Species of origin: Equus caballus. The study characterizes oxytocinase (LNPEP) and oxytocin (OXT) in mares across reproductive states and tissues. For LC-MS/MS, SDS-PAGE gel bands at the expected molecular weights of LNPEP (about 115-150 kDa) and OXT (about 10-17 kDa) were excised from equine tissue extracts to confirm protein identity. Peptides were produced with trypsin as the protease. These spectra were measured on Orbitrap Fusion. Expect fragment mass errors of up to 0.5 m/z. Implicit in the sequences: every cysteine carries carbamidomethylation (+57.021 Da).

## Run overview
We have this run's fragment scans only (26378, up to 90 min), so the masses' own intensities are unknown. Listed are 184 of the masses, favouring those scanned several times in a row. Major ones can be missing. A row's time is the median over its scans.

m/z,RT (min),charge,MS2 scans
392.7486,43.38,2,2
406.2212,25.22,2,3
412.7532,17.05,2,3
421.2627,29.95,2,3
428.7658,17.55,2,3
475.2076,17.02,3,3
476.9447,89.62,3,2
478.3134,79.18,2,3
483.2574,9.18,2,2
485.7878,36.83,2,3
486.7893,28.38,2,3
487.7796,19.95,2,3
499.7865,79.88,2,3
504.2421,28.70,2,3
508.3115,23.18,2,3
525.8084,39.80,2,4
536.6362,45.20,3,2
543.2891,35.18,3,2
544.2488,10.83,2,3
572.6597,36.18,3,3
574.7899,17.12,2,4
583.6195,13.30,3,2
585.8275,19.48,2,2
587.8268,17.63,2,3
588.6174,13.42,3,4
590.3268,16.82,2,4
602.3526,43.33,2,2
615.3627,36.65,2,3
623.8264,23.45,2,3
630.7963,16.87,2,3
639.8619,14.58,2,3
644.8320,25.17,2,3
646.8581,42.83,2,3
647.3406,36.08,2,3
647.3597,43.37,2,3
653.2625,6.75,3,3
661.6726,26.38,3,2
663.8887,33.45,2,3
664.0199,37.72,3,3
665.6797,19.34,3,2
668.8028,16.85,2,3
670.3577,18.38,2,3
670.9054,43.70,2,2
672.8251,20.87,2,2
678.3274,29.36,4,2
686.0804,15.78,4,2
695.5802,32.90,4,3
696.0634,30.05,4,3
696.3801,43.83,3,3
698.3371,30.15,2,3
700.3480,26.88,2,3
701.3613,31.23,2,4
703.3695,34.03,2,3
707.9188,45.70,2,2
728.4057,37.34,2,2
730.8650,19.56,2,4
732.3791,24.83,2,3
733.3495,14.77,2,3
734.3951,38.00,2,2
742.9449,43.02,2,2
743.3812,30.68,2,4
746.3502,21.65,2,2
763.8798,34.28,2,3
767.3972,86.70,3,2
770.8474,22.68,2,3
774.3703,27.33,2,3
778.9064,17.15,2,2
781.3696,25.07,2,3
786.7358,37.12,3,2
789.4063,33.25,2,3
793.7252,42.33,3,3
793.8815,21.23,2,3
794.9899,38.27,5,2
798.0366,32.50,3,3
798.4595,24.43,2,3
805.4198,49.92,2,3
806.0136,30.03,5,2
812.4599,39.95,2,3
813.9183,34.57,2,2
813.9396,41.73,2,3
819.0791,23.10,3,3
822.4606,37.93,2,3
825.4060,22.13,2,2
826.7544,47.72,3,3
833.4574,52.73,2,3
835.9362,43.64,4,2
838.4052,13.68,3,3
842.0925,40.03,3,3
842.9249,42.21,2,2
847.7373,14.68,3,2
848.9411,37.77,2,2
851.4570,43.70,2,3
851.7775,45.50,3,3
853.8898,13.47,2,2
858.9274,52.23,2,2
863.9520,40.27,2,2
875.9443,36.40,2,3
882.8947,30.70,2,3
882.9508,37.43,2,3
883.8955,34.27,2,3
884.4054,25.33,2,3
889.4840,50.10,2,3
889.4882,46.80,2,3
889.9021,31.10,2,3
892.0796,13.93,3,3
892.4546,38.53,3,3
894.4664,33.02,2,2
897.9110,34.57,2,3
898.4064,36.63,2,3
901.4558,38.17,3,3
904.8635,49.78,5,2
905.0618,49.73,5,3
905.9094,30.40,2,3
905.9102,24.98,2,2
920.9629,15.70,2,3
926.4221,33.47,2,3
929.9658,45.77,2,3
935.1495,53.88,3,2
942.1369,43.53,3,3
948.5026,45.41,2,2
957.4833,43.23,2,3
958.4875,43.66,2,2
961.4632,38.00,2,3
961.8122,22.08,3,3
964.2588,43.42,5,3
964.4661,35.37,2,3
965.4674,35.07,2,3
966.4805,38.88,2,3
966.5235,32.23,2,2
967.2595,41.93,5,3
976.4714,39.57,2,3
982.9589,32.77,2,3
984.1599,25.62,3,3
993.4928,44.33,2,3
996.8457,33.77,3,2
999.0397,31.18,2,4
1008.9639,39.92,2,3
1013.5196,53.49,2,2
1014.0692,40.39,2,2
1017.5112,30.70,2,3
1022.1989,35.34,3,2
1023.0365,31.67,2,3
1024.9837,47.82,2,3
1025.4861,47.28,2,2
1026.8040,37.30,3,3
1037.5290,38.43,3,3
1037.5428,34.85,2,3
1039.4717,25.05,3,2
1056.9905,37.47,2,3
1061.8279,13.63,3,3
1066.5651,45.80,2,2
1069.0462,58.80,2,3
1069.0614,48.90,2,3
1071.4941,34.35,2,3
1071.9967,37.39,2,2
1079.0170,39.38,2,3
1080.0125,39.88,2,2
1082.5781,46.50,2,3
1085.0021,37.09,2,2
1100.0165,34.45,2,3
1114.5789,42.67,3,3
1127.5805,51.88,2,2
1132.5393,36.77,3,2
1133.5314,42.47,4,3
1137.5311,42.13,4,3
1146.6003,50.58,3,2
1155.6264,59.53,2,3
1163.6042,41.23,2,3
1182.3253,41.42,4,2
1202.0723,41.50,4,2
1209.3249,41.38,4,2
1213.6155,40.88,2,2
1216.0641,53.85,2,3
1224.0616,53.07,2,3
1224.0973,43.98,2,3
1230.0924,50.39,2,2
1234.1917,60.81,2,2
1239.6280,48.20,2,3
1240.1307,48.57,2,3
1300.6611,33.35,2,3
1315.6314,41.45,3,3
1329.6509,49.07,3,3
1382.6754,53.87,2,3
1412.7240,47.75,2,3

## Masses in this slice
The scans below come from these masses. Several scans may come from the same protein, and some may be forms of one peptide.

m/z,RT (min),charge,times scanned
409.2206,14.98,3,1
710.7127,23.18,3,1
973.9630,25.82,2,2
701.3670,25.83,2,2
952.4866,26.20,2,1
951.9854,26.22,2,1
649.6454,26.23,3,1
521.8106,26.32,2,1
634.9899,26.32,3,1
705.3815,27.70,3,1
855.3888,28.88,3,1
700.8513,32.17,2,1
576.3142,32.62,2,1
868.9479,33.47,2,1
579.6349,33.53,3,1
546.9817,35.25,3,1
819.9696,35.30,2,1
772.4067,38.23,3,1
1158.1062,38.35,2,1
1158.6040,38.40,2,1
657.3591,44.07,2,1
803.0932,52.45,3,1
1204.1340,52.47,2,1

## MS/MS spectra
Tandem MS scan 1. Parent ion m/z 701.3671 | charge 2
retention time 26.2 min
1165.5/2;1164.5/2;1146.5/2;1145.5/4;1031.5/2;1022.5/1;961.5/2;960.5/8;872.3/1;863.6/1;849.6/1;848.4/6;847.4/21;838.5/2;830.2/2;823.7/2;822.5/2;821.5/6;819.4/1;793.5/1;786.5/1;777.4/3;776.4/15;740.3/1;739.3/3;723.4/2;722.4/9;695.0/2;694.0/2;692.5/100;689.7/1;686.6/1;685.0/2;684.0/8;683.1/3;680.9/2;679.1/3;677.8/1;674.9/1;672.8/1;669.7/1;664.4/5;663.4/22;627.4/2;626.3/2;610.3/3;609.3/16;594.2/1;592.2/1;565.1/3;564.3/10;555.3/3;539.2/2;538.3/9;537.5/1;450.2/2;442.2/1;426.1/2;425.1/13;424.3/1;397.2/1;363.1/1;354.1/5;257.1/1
Assignments: 450.2 (y4); 564.3 (y5); 663.4 (y6); 776.4 (y7); 847.4 (y8); 960.5 (y9); 1145.5 (y11); 555.3 (b5); 626.3 (b6); 739.3 (b7); 354.1 (b3-NH3); 425.1 (b4-NH3); 538.3 (b5-NH3); 609.3 (b6-NH3); 722.4 (b7-NH3); 821.5 (b8-NH3); 692.5 (precursor-H2O++); 426.1 (b4-NH3 M+1); 539.2 (b5-NH3 M+1); 565.1 (y5 M+1); 610.3 (b6-NH3 M+1); 664.4 (y6 M+1); 723.4 (b7-NH3 M+1); 740.3 (b7 M+1); 777.4 (y7 M+1); 822.5 (b8-NH3 M+1); 848.4 (y8 M+1); 961.5 (y9 M+1); 1146.5 (y11 M+1)
Likeliest peptide: QQNALAIVNSGMR
Probability: 99%
Protein: aldehyde oxidase (M1ZMP4)

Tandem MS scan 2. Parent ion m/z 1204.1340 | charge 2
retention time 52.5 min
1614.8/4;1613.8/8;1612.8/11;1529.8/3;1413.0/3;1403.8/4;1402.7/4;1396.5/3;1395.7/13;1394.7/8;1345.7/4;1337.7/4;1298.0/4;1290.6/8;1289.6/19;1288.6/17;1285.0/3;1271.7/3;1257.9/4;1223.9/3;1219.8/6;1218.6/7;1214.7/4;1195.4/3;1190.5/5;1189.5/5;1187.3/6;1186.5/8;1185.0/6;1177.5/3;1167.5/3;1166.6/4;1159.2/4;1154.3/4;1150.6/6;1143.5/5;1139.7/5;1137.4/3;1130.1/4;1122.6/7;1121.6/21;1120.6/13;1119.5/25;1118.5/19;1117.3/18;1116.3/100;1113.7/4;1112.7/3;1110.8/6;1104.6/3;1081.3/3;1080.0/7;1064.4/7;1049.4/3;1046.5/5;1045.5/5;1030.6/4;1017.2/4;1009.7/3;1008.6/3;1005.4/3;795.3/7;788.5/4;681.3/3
Assignments: 788.5 (y7); 1119.5 (y10); 1218.6 (y11); 1289.6 (y12); 1402.7 (y13); 1612.8 (y15); 681.3 (b6); 795.3 (b7); 1005.4 (b9); 1118.5 (b10); 1189.5 (b11); 1288.6 (b12); 1345.7 (b13); 1045.5 (y9-NH3); 1120.6 (y10 M+1); 1219.8 (y11 M+1); 1290.6 (y12 M+1); 1403.8 (y13 M+1); 1613.8 (y15 M+1)
Likeliest peptide: HLDSDLNPLLAVGNCTLNLLSK
Probability: 90%
Protein: aldehyde oxidase (M1ZMP4)

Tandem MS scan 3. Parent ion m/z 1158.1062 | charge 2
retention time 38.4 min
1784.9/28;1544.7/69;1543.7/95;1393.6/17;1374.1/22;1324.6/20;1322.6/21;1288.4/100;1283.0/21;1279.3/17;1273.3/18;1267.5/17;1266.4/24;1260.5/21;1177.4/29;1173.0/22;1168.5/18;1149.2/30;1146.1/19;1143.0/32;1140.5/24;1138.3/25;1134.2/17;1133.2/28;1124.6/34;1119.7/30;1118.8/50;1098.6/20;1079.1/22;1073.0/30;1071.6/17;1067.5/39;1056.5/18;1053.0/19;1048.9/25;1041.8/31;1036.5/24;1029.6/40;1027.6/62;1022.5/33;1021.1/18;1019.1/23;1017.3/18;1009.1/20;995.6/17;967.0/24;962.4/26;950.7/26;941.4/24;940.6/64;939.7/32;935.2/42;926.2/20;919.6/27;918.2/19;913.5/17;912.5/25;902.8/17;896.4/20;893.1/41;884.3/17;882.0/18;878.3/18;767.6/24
Assignments: 935.2 (y8); 1260.5 (y11); 1543.7 (y14); 1784.9 (y16); 893.1 (y16++); 950.7 (y17++); 1029.6 (y19++); 926.2 (b9); 1168.5 (b11); 1027.6 (b19++); 1149.2 (precursor-H2O++); 1544.7 (y14 M+1)
Likeliest peptide: CPSADLKPGEILVSVNIPYSR
Probability: 90%
Protein: aldehyde oxidase (M1ZMP4)

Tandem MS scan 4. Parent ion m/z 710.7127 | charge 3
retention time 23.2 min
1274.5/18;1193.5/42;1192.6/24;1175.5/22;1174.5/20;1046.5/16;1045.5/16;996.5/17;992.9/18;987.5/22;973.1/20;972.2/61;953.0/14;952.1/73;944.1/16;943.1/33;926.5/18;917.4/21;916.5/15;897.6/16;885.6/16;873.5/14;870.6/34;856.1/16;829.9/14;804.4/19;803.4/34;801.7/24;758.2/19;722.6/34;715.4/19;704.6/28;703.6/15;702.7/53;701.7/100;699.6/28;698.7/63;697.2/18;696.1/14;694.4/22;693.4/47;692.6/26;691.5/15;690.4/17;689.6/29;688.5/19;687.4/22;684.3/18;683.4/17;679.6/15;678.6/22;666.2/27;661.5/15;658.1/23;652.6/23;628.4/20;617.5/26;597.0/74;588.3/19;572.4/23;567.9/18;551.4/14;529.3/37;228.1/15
Assignments: 529.3 (y5); 628.4 (y6); 715.4 (y7); 987.5 (y10); 567.9 (y11++); 617.5 (y12++); 722.6 (y14++); 758.2 (y15++); 870.6 (y17++); 952.1 (y18++); 228.1 (b2); 687.4 (b6); 897.6 (b8); 996.5 (b9); 572.4 (b10++); 658.1 (b12++); 801.7 (b15++); 829.9 (b16++); 943.1 (b18++); 992.9 (b19++); 588.3 (a5)
Likeliest peptide: VKYPQAPIVM[+15.9949]GNTSVGPEVK
Probability: 99%
Protein: aldehyde oxidase (M1ZMP4)

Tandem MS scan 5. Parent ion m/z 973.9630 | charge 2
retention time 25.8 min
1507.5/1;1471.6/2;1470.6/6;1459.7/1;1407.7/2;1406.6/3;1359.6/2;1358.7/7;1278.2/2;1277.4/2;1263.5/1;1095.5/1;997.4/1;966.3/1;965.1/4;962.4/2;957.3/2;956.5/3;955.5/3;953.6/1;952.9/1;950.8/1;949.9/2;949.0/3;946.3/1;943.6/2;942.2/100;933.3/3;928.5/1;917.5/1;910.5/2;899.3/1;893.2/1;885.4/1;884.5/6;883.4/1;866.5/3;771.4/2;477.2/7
Assignments: 477.2 (y4); 1470.6 (b12); 965.1 (precursor-H2O++); 1471.6 (b12 M+1)
Likeliest peptide: LIGRPWNEEM[+15.9949]LDAACR
Probability: 90%
Protein: aldehyde oxidase (M1ZMP4)

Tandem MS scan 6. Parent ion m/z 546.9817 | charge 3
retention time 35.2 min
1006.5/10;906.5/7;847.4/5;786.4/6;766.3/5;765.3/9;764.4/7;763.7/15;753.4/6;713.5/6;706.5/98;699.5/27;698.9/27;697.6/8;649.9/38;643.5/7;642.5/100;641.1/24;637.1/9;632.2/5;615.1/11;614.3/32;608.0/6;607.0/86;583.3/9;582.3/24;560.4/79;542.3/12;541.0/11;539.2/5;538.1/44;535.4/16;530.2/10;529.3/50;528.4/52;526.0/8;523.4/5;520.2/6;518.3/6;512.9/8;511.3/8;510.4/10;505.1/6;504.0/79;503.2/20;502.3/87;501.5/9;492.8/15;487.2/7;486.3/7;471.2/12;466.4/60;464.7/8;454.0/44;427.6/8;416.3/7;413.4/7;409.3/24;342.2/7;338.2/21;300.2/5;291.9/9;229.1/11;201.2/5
Assignments: 502.3 (y4); 492.8 (y8++); 542.3 (y9++); 607.0 (y10++); 642.5 (y11++); 698.9 (y12++); 466.4 (y12+++); 512.9 (b9++); 338.2 (b3-H2O); 409.3 (b4-H2O); 1006.5 (b9-H2O); 560.4 (b10-H2O++); 504.0 (y13+++ or b9-H2O++); 541.0 (precursor-H2O+++); 503.2 (y4 M+1)
Likeliest peptide: EILAEVIQKLPEEK
Probability: 99%
Protein: aldehyde oxidase (M1ZMP4)

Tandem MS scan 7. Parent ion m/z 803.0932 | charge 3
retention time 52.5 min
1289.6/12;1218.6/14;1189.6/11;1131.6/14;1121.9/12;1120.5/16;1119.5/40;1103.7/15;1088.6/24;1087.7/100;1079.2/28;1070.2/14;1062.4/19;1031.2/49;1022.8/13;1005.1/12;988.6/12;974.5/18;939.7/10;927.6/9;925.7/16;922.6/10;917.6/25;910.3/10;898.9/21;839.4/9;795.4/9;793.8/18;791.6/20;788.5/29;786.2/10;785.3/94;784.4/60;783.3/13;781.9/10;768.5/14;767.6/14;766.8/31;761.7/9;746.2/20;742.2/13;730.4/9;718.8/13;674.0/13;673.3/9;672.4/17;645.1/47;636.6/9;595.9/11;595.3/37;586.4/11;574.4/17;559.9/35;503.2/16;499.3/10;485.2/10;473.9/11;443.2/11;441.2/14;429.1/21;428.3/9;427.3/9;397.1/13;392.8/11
Same neutral mass as scan 2, at another charge and at about the same time. The peaks in common include scan 2's b7, b11, y7, y10, y11 and y12.
Assignments: 574.4 (y5); 788.5 (y7); 1062.4 (y9); 1119.5 (y10); 1218.6 (y11); 1289.6 (y12); 795.4 (b7); 503.2 (b9++); 559.9 (b10++); 1189.6 (b11); 595.3 (b11++); 645.1 (b12++); 730.4 (b14++); 917.6 (b17++); 974.5 (b18++); 1031.2 (b19++); 1087.7 (b20++); 1120.5 (y10 M+1)
Likeliest peptide: HLDSDLNPLLAVGNCTLNLLSK
Probability: 99%
Protein: aldehyde oxidase (M1ZMP4)

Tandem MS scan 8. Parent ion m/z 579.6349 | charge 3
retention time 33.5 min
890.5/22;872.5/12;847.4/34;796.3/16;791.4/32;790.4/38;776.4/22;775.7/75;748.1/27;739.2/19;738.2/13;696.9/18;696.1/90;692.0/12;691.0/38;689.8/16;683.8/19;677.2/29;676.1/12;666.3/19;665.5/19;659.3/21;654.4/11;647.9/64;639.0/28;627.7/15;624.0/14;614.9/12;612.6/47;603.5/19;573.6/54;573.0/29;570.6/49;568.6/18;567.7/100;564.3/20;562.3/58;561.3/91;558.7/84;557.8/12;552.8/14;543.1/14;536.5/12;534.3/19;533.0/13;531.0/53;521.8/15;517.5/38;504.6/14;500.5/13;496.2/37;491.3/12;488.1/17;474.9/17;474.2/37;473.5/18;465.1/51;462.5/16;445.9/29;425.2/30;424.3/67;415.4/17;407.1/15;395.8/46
Assignments: 491.3 (y4); 790.4 (y7); 847.4 (y8); 424.3 (y8++); 531.0 (y11++); 612.6 (y12++); 647.9 (y13++); 748.1 (y15++); 890.5 (b9); 445.9 (b9++); 624.0 (b13++); 659.3 (b6-H2O); 474.2 (b10++ or y9++)
Likeliest peptide: ELSIAYGGVGPTTICAK
Probability: 99%
Protein: aldehyde oxidase (M1ZMP4)

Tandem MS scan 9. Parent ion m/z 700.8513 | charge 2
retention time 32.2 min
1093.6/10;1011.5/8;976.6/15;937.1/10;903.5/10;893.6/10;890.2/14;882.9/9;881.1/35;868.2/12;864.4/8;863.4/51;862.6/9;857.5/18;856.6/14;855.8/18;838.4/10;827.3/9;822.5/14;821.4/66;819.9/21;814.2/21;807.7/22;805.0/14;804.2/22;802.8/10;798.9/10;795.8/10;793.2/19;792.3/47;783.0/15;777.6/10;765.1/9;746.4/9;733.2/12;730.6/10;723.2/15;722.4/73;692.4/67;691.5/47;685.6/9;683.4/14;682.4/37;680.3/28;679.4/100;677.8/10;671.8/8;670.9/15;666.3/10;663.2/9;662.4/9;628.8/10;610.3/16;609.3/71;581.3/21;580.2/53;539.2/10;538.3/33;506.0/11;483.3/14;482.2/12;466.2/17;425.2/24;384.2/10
Assignments: 466.2 (y4); 580.2 (y5); 679.4 (y6); 792.3 (y7); 863.4 (y8); 976.6 (y9); 425.2 (b4); 538.3 (b5); 609.3 (b6); 722.4 (b7); 821.4 (b8); 691.5 (precursor-H2O++); 539.2 (b5 M+1); 581.3 (y5 M+1); 610.3 (b6 M+1); 680.3 (y6 M+1); 723.2 (b7 M+1); 793.2 (y7 M+1); 822.5 (b8 M+1); 864.4 (y8 M+1)
Likeliest peptide: [-17.0265]-QQNALAIVNSGM[+15.9949]R
Probability: 99%
Protein: aldehyde oxidase (M1ZMP4)

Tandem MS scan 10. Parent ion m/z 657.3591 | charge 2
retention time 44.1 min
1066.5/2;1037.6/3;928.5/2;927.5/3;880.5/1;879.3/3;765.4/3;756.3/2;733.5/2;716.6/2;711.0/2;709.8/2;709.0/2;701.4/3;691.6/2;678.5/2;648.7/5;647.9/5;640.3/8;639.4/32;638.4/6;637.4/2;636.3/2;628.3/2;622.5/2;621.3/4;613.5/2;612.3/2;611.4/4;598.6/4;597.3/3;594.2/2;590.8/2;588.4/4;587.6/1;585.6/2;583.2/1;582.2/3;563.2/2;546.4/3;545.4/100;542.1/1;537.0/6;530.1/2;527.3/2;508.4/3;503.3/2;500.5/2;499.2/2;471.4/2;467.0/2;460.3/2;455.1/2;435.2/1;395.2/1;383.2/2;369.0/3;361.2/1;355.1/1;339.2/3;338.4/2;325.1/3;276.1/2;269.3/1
Assignments: 508.4 (y4); 636.3 (y5); 765.4 (y6); 879.3 (y7); 545.4 (y9++)
Likeliest peptide: [-17.0265]-QIPLNEQFLTK
Probability: 99%
Protein: aldehyde oxidase (M1ZMP4)

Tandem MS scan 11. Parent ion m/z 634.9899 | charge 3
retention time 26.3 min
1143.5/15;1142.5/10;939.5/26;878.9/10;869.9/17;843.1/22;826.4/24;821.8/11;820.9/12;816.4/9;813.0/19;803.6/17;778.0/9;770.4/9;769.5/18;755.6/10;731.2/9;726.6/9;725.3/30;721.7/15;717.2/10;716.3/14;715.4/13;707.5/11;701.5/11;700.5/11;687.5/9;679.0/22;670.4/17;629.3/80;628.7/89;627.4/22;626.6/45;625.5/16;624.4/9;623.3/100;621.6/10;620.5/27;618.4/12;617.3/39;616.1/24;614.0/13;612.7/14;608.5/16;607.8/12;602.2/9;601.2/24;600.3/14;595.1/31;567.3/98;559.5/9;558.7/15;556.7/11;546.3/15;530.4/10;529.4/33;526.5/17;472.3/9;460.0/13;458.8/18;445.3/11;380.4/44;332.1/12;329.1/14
Relative to scan 4, this peptide measures about 227.17 Da lighter. Shared peaks include scan 4's y5, y6, y7 and y12++. Shifted by that mass, divided by the ion's charge: scan 4's b8 to 670.4 (b6 here), b9 to 769.5 (b7 here), b16++ to 716.3 (b14++ here), b19++ to 878.9 (b17++ here).
Assignments: 472.3 (y4); 529.4 (y5); 628.7 (y6); 715.4 (y7); 816.4 (y8); 617.3 (y12++); 670.4 (b6); 769.5 (b7); 595.1 (b11++); 716.3 (b14++); 878.9 (b17++); 707.5 (b14-H2O++); 629.3 (precursor-H2O+++); 530.4 (y5 M+1); 770.4 (b7 M+1)
Likeliest peptide: YPQAPIVM[+15.9949]GNTSVGPEVK
Probability: 99%
Protein: aldehyde oxidase (M1ZMP4)

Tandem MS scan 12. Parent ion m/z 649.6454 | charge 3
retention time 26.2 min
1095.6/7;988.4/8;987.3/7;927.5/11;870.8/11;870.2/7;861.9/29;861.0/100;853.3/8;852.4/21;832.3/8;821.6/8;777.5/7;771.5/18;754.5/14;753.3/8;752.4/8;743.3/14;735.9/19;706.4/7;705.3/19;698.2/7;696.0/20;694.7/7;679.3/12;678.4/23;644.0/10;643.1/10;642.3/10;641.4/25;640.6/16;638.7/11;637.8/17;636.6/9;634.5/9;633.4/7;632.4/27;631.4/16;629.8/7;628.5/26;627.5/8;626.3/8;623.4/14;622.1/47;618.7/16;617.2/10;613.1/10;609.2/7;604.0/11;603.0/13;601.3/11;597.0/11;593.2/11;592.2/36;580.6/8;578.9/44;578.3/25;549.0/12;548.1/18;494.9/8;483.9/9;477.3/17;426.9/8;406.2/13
Assignments: 406.2 (y3); 477.3 (y4); 592.2 (y5); 705.3 (y6); 852.4 (y7); 426.9 (y7++); 754.5 (y12++); 832.3 (y13++); 861.0 (y14++); 483.9 (b8++); 1095.6 (b9); 622.1 (b10++); 678.4 (b11++); 735.9 (b12++); 771.5 (b13++); 613.1 (y10++ or b10-H2O++); 644.0 (precursor-H2O+++); 593.2 (y5 M+1); 853.3 (y7 M+1)
Likeliest peptide: LIGRPWNEEM[+15.9949]LDAACR
Probability: 99%
Protein: aldehyde oxidase (M1ZMP4)

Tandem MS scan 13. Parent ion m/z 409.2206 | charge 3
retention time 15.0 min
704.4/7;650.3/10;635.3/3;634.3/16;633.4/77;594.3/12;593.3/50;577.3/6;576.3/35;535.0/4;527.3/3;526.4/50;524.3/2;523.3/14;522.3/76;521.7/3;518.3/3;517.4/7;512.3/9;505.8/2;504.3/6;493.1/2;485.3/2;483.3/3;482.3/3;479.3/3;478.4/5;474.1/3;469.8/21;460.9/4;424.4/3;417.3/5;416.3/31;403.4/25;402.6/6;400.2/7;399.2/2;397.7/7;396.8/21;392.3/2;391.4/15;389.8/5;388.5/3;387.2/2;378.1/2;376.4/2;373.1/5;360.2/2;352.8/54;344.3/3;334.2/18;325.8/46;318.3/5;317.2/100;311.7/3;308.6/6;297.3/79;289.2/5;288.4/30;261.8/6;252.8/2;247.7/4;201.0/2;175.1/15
Assignments: 175.1 (y1); 416.3 (y3); 576.3 (y4); 633.4 (y5); 317.2 (y5++); 704.4 (y6); 352.8 (y6++); 522.3 (b5); 593.3 (b6); 297.3 (b6++); 650.3 (b7); 325.8 (b7++); 469.8 (b9++); 526.4 (b10++); 399.2 (y3-NH3); 396.8 (b8-H2O++); 288.4 (y2 or b6-H2O++); 403.4 (precursor-H2O+++); 417.3 (y3 M+1); 523.3 (b5 M+1); 577.3 (y4 M+1); 594.3 (b6 M+1); 634.3 (y5 M+1)
Likeliest peptide: HLGTLAGCQIR
Probability: 99%
Protein: aldehyde oxidase (M1ZMP4)

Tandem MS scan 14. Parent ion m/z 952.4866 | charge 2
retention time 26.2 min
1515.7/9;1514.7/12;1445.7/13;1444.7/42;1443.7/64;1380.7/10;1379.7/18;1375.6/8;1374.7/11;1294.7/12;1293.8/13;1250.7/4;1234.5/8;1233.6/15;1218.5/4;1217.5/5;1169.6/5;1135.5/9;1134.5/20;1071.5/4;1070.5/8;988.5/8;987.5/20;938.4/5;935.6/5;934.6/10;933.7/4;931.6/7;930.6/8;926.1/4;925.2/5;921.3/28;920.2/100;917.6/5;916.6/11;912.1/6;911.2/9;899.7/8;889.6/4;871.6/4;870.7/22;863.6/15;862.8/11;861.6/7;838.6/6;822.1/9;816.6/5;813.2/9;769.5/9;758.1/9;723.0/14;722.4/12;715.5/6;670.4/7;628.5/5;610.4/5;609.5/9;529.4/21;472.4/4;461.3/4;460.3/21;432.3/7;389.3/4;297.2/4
Assignments: 472.4 (y4); 529.4 (y5); 628.5 (y6); 715.5 (y7); 816.6 (y8); 930.6 (y9); 987.5 (y10); 1134.5 (y11); 1233.6 (y12); 1443.7 (y14); 722.4 (y14++); 1514.7 (y15); 758.1 (y15++); 822.1 (y16++); 870.7 (y17++); 389.3 (b3); 460.3 (b4); 670.4 (b6); 769.5 (b7); 916.6 (b8); 1374.7 (b13); 813.2 (y16-H2O++); 861.6 (y17-H2O++); 1070.5 (b10-NH3); 432.3 (a4); 461.3 (b4 M+1); 917.6 (b8 M+1); 988.5 (y10 M+1); 1071.5 (b10-NH3 M+1); 1135.5 (y11 M+1); 1234.5 (y12 M+1); 1375.6 (b13 M+1); 1444.7 (y14 M+1); 1515.7 (y15 M+1)
Likeliest peptide: YPQAPIVM[+15.9949]GNTSVGPEVK as its M+1 isotope
Probability: 99%
Protein: aldehyde oxidase (M1ZMP4)

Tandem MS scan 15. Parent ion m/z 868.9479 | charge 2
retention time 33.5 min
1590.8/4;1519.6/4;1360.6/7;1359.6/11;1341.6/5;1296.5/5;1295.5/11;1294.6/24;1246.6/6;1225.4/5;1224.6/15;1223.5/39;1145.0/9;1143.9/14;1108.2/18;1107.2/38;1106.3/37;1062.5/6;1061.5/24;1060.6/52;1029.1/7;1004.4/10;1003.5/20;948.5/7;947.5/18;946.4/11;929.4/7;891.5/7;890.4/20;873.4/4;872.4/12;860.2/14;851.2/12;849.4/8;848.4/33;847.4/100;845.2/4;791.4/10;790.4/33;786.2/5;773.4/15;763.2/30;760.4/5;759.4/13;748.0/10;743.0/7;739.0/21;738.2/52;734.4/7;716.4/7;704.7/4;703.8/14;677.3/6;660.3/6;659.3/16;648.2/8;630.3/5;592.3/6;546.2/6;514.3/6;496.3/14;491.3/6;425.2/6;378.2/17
Same neutral mass as scan 8, in a different charge state and at about the same time. Recurring here: that scan's b9, y4, y7, y8 and y15++.
Assignments: 378.2 (y3); 491.3 (y4); 592.3 (y5); 790.4 (y7); 847.4 (y8); 946.4 (y9); 1003.5 (y10); 1060.6 (y11); 1223.5 (y12); 1294.6 (y13); 748.0 (y15++); 514.3 (b5); 677.3 (b6); 734.4 (b7); 890.4 (b9); 947.5 (b10); 1246.6 (b13); 1359.6 (b14); 1519.6 (b15); 1590.8 (b16); 425.2 (b4-H2O); 496.3 (b5-H2O); 659.3 (b6-H2O); 716.4 (b7-H2O); 872.4 (b9-H2O); 1341.6 (b14-H2O); 773.4 (b8-H2O or y7-NH3); 860.2 (precursor-H2O++); 848.4 (y8 M+1); 873.4 (b9-H2O M+1); 891.5 (b9 M+1); 948.5 (b10 M+1); 1004.4 (y10 M+1); 1061.5 (y11 M+1); 1224.6 (y12 M+1); 1295.5 (y13 M+1); 1360.6 (b14 M+1)
Likeliest peptide: ELSIAYGGVGPTTICAK
Probability: 99%
Protein: aldehyde oxidase (M1ZMP4)

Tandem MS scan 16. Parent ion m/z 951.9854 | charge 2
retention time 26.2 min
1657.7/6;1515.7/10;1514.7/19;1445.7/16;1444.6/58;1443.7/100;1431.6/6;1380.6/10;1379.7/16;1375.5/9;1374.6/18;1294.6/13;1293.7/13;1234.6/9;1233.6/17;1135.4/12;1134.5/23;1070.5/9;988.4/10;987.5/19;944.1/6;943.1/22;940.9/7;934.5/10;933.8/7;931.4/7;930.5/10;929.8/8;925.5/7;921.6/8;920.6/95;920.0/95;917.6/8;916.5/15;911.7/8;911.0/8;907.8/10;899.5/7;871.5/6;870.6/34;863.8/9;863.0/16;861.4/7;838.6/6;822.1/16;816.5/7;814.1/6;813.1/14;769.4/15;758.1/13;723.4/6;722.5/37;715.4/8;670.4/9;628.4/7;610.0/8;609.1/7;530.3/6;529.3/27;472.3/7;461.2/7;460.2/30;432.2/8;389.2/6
The same neutral mass as scan 11, in a different charge state and at about the same time. Recurring here: that scan's b6, b7, y4, y5, y6, y7 and y8.
Assignments: 472.3 (y4); 529.3 (y5); 628.4 (y6); 715.4 (y7); 816.5 (y8); 930.5 (y9); 987.5 (y10); 1134.5 (y11); 1233.6 (y12); 1443.7 (y14); 722.5 (y14++); 1514.7 (y15); 758.1 (y15++); 822.1 (y16++); 870.6 (y17++); 389.2 (b3); 460.2 (b4); 670.4 (b6); 769.4 (b7); 916.5 (b8); 1374.6 (b13); 1431.6 (b14); 1657.7 (b16); 813.1 (y16-H2O++); 861.4 (y17-H2O++); 899.5 (b8-NH3); 1070.5 (b10-NH3); 432.2 (a4); 943.1 (precursor-H2O++); 461.2 (b4 M+1); 530.3 (y5 M+1); 917.6 (b8 M+1); 931.4 (y9 M+1); 988.4 (y10 M+1); 1135.4 (y11 M+1); 1234.6 (y12 M+1); 1375.5 (b13 M+1); 1444.6 (y14 M+1); 1515.7 (y15 M+1)
Likeliest peptide: YPQAPIVM[+15.9949]GNTSVGPEVK
Probability: 99%
Protein: aldehyde oxidase (M1ZMP4)

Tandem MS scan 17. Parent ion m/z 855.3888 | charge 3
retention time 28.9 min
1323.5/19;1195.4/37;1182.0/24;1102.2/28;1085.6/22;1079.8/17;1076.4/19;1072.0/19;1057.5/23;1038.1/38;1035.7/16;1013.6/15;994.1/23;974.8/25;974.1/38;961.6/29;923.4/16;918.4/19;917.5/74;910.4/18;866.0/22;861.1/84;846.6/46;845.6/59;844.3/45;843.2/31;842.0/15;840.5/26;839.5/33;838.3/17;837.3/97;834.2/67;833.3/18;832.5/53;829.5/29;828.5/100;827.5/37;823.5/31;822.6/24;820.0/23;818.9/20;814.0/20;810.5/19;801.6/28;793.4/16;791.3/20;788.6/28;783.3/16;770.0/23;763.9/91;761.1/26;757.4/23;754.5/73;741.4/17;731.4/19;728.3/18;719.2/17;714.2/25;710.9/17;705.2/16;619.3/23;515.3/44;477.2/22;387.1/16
Against scan 12, this peptide measures about 617.23 Da heavier. Recurring here: scan 12's y4, y6, y12++, y13++ and y14++.
Assignments: 477.2 (y4); 705.2 (y6); 754.5 (y12++); 832.5 (y13++); 861.1 (y14++); 917.5 (y15++); 974.1 (y16++); 1038.1 (y17++); 1102.2 (y18++); 1182.0 (y19++); 788.6 (y19+++); 731.4 (b6); 844.3 (b7); 1057.5 (b9); 728.3 (b12++); 1195.4 (b20++); 714.2 (b6-NH3); 1035.7 (b17-H2O++)
Likeliest peptide: NSCQQLIGRPWNEEM[+15.9949]LDAACR
Probability: 98%
Protein: aldehyde oxidase (M1ZMP4)

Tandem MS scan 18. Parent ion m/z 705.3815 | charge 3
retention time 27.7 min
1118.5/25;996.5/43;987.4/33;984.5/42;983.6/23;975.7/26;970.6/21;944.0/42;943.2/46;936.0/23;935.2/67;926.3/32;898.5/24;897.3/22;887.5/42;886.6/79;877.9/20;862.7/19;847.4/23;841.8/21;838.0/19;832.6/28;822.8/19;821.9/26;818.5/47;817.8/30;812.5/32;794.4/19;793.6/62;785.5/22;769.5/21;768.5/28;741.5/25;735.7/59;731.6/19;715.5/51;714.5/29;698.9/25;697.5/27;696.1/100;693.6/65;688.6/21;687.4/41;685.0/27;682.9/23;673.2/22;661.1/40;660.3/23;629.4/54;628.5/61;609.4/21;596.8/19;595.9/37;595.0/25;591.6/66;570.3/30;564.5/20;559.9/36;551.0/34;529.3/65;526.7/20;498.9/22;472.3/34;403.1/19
Against scan 4, this peptide measures about 15.99 Da lighter. Recurring here: scan 4's b6, b9, y5, y6, y7 and y10. Moved by the same mass, divided by the ion's charge: that scan's b10++ to 564.5, b15++ to 793.6, b16++ to 821.9, b18++ to 935.2, b19++ to 984.5.
Assignments: 472.3 (y4); 529.3 (y5); 628.5 (y6); 715.5 (y7); 987.4 (y10); 1118.5 (y11); 559.9 (y11++); 609.4 (y12++); 714.5 (y14++); 862.7 (y17++); 687.4 (b6); 996.5 (b9); 498.9 (b9++); 564.5 (b10++); 793.6 (b15++); 821.9 (b16++); 935.2 (b18++); 984.5 (b19++); 975.7 (b19-H2O++); 688.6 (b6 M+1)
Likeliest peptide: VKYPQAPIVMGNTSVGPEVK
Probability: 99%
Protein: aldehyde oxidase (M1ZMP4)

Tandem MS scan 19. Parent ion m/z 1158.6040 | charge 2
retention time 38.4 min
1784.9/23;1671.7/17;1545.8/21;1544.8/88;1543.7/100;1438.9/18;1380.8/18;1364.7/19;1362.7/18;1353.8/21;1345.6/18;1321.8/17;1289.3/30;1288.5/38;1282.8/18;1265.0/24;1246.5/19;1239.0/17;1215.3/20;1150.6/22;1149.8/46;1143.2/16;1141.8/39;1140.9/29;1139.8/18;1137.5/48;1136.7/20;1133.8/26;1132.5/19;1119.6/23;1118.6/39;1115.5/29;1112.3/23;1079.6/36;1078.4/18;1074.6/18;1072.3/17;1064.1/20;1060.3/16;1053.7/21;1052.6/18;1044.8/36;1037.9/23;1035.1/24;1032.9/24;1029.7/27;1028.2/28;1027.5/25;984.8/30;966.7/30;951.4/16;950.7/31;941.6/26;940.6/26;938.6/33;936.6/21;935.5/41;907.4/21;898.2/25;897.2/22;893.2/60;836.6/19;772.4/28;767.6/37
Assignments: 935.5 (y8); 1543.7 (y14); 1671.7 (y15); 836.6 (y15++); 1784.9 (y16); 893.2 (y16++); 950.7 (y17++); 1029.7 (y19++); 1078.4 (y20++); 772.4 (b7); 1380.8 (b13); 1362.7 (b13-H2O); 936.6 (y8 M+1); 1544.8 (y14 M+1)
Likeliest peptide: CPSADLKPGEILVSVNIPYSR as its M+1 isotope
Probability: 65%
Protein: aldehyde oxidase (M1ZMP4), if the peptide is right

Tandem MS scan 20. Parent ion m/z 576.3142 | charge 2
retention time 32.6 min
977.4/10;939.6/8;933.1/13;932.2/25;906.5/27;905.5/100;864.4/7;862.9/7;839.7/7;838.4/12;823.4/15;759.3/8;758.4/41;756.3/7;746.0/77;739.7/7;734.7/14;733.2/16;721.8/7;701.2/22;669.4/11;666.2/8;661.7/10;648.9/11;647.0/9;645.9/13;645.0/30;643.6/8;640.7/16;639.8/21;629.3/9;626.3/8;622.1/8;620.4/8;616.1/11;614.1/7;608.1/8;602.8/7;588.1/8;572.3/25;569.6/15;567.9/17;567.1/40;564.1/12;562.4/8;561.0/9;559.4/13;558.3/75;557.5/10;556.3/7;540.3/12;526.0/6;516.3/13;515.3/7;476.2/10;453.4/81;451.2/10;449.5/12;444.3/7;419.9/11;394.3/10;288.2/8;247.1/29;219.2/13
Assignments: 288.2 (y2); 515.3 (y5); 572.3 (y6); 701.2 (y7); 758.4 (y8); 905.5 (y9); 453.4 (y9++); 247.1 (b2); 394.3 (b3); 451.2 (b4); 864.4 (b9); 977.4 (b10); 444.3 (y9-H2O++); 219.2 (a2); 567.1 (precursor-H2O++); 759.3 (y8 M+1); 906.5 (y9 M+1)
Likeliest peptide: VFFGEGGGIIR
Probability: 99%
Protein: aldehyde oxidase (M1ZMP4)

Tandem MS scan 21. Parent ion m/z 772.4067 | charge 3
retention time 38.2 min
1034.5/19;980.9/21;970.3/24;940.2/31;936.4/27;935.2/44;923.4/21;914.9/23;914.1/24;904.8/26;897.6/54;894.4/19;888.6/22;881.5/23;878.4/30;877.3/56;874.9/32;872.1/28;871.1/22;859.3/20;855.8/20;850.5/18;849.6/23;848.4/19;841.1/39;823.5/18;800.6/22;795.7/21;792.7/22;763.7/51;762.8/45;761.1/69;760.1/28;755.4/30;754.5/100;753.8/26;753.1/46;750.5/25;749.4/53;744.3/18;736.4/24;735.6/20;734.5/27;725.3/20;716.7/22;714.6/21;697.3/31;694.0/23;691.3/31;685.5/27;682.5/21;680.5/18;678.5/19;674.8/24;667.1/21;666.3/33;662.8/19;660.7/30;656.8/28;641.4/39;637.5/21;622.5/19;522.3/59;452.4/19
Assignments: 522.3 (y4); 749.4 (y6); 848.4 (y7); 1034.5 (y9); 641.4 (b12++); 691.3 (b13++); 734.5 (b14++); 841.1 (b16++); 897.6 (b17++); 750.5 (y6 M+1)
Likeliest peptide: CPSADLKPGEILVSVNIPYSR
Probability: 90%
Protein: aldehyde oxidase (M1ZMP4)

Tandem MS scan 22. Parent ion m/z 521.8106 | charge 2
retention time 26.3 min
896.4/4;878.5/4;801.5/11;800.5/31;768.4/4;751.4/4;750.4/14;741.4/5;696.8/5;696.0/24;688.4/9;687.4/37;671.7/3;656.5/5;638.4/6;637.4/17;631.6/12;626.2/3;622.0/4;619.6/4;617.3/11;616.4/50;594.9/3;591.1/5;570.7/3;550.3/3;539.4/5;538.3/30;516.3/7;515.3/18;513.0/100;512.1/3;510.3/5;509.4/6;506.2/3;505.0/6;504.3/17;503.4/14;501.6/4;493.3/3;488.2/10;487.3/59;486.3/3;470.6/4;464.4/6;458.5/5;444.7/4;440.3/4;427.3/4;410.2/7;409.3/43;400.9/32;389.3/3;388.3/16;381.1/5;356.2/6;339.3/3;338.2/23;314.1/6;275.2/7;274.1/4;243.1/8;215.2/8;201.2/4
Assignments: 275.2 (y2); 388.3 (y3); 487.3 (y4); 616.4 (y5); 687.4 (y6); 800.5 (y7); 400.9 (y7++); 243.1 (b2); 356.2 (b3); 427.3 (b4); 768.4 (b7); 338.2 (b3-H2O); 409.3 (b4-H2O); 538.3 (b5-H2O); 637.4 (b6-H2O); 750.4 (b7-H2O); 878.5 (b8-H2O); 215.2 (a2); 513.0 (precursor-H2O++); 389.3 (y3 M+1); 410.2 (b4-H2O M+1); 488.2 (y4 M+1); 539.4 (b5-H2O M+1); 617.3 (y5 M+1); 638.4 (b6-H2O M+1); 688.4 (y6 M+1); 751.4 (b7-H2O M+1); 801.5 (y7 M+1)
Likeliest peptide: EILAEVIQK
Probability: 99%
Protein: aldehyde oxidase (M1ZMP4)

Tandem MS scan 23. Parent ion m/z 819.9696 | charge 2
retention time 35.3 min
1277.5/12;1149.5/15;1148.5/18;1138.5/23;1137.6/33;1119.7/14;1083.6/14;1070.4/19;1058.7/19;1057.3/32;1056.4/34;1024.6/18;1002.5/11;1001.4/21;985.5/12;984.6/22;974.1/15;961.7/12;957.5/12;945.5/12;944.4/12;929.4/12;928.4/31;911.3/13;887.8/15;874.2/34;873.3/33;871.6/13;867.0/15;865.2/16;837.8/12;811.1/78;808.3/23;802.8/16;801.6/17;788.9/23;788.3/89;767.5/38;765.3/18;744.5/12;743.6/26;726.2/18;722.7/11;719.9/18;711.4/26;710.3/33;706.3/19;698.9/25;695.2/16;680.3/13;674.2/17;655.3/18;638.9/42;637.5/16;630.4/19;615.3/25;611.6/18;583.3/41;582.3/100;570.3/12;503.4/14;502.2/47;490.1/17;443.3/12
Compared with scan 22, the neutral mass is about 596.32 Da heavier. Moved by the same mass, divided by the ion's charge: scan 22's y2 to 871.6 (y7 here), y3 to 984.6 (y8 here), y4 to 1083.6 (y9 here), y7++ to 698.9 (y12++ here).
Assignments: 502.2 (y4); 615.3 (y5); 871.6 (y7); 984.6 (y8); 1083.6 (y9); 698.9 (y12++); 655.3 (b6); 1024.6 (b9); 1137.6 (b10); 1119.7 (b10-H2O); 811.1 (precursor-H2O++); 503.4 (y4 M+1); 985.5 (y8 M+1); 1138.5 (b10 M+1)
Likeliest peptide: EILAEVIQKLPEEK
Probability: 99%
Protein: aldehyde oxidase (M1ZMP4)

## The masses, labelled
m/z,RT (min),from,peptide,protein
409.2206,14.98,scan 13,HLGTLAGCQIR,aldehyde oxidase (M1ZMP4)
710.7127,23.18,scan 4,VKYPQAPIVM[+15.9949]GNTSVGPEVK,aldehyde oxidase (M1ZMP4)
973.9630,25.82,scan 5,LIGRPWNEEM[+15.9949]LDAACR,aldehyde oxidase (M1ZMP4)
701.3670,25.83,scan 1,QQNALAIVNSGMR,aldehyde oxidase (M1ZMP4)
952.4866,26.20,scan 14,YPQAPIVM[+15.9949]GNTSVGPEVK as its M+1 isotope,aldehyde oxidase (M1ZMP4)
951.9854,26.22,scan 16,YPQAPIVM[+15.9949]GNTSVGPEVK,aldehyde oxidase (M1ZMP4)
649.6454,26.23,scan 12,LIGRPWNEEM[+15.9949]LDAACR,aldehyde oxidase (M1ZMP4)
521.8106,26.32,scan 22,EILAEVIQK,aldehyde oxidase (M1ZMP4)
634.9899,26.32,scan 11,YPQAPIVM[+15.9949]GNTSVGPEVK,aldehyde oxidase (M1ZMP4)
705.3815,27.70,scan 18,VKYPQAPIVMGNTSVGPEVK,aldehyde oxidase (M1ZMP4)
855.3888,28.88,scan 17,NSCQQLIGRPWNEEM[+15.9949]LDAACR,aldehyde oxidase (M1ZMP4)
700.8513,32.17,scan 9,[-17.0265]-QQNALAIVNSGM[+15.9949]R,aldehyde oxidase (M1ZMP4)
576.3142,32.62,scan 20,VFFGEGGGIIR,aldehyde oxidase (M1ZMP4)
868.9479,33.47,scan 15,ELSIAYGGVGPTTICAK,aldehyde oxidase (M1ZMP4)
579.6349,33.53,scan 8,ELSIAYGGVGPTTICAK,aldehyde oxidase (M1ZMP4)
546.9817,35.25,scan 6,EILAEVIQKLPEEK,aldehyde oxidase (M1ZMP4)
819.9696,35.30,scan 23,EILAEVIQKLPEEK,aldehyde oxidase (M1ZMP4)
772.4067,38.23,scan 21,CPSADLKPGEILVSVNIPYSR,aldehyde oxidase (M1ZMP4)
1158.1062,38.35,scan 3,CPSADLKPGEILVSVNIPYSR,aldehyde oxidase (M1ZMP4)
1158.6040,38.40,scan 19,CPSADLKPGEILVSVNIPYSR as its M+1 isotope (uncertain),"aldehyde oxidase (M1ZMP4), if the peptide is right"
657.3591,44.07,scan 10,[-17.0265]-QIPLNEQFLTK,aldehyde oxidase (M1ZMP4)
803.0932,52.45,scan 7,HLDSDLNPLLAVGNCTLNLLSK,aldehyde oxidase (M1ZMP4)
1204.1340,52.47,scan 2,HLDSDLNPLLAVGNCTLNLLSK,aldehyde oxidase (M1ZMP4)

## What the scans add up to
- Scans 1, 2, 3, 4, 5, 6, 7, 8, 9, 10, 11, 12, 13, 14, 15, 16, 17, 18, 20, 21, 22 and 23: 13 peptides of aldehyde oxidase (M1ZMP4). These scans cover residues 257-276, 317-330, 340-350, 363-384, 389-420 and 434-495 of its 1338 residues. Scan 19 may belong here too.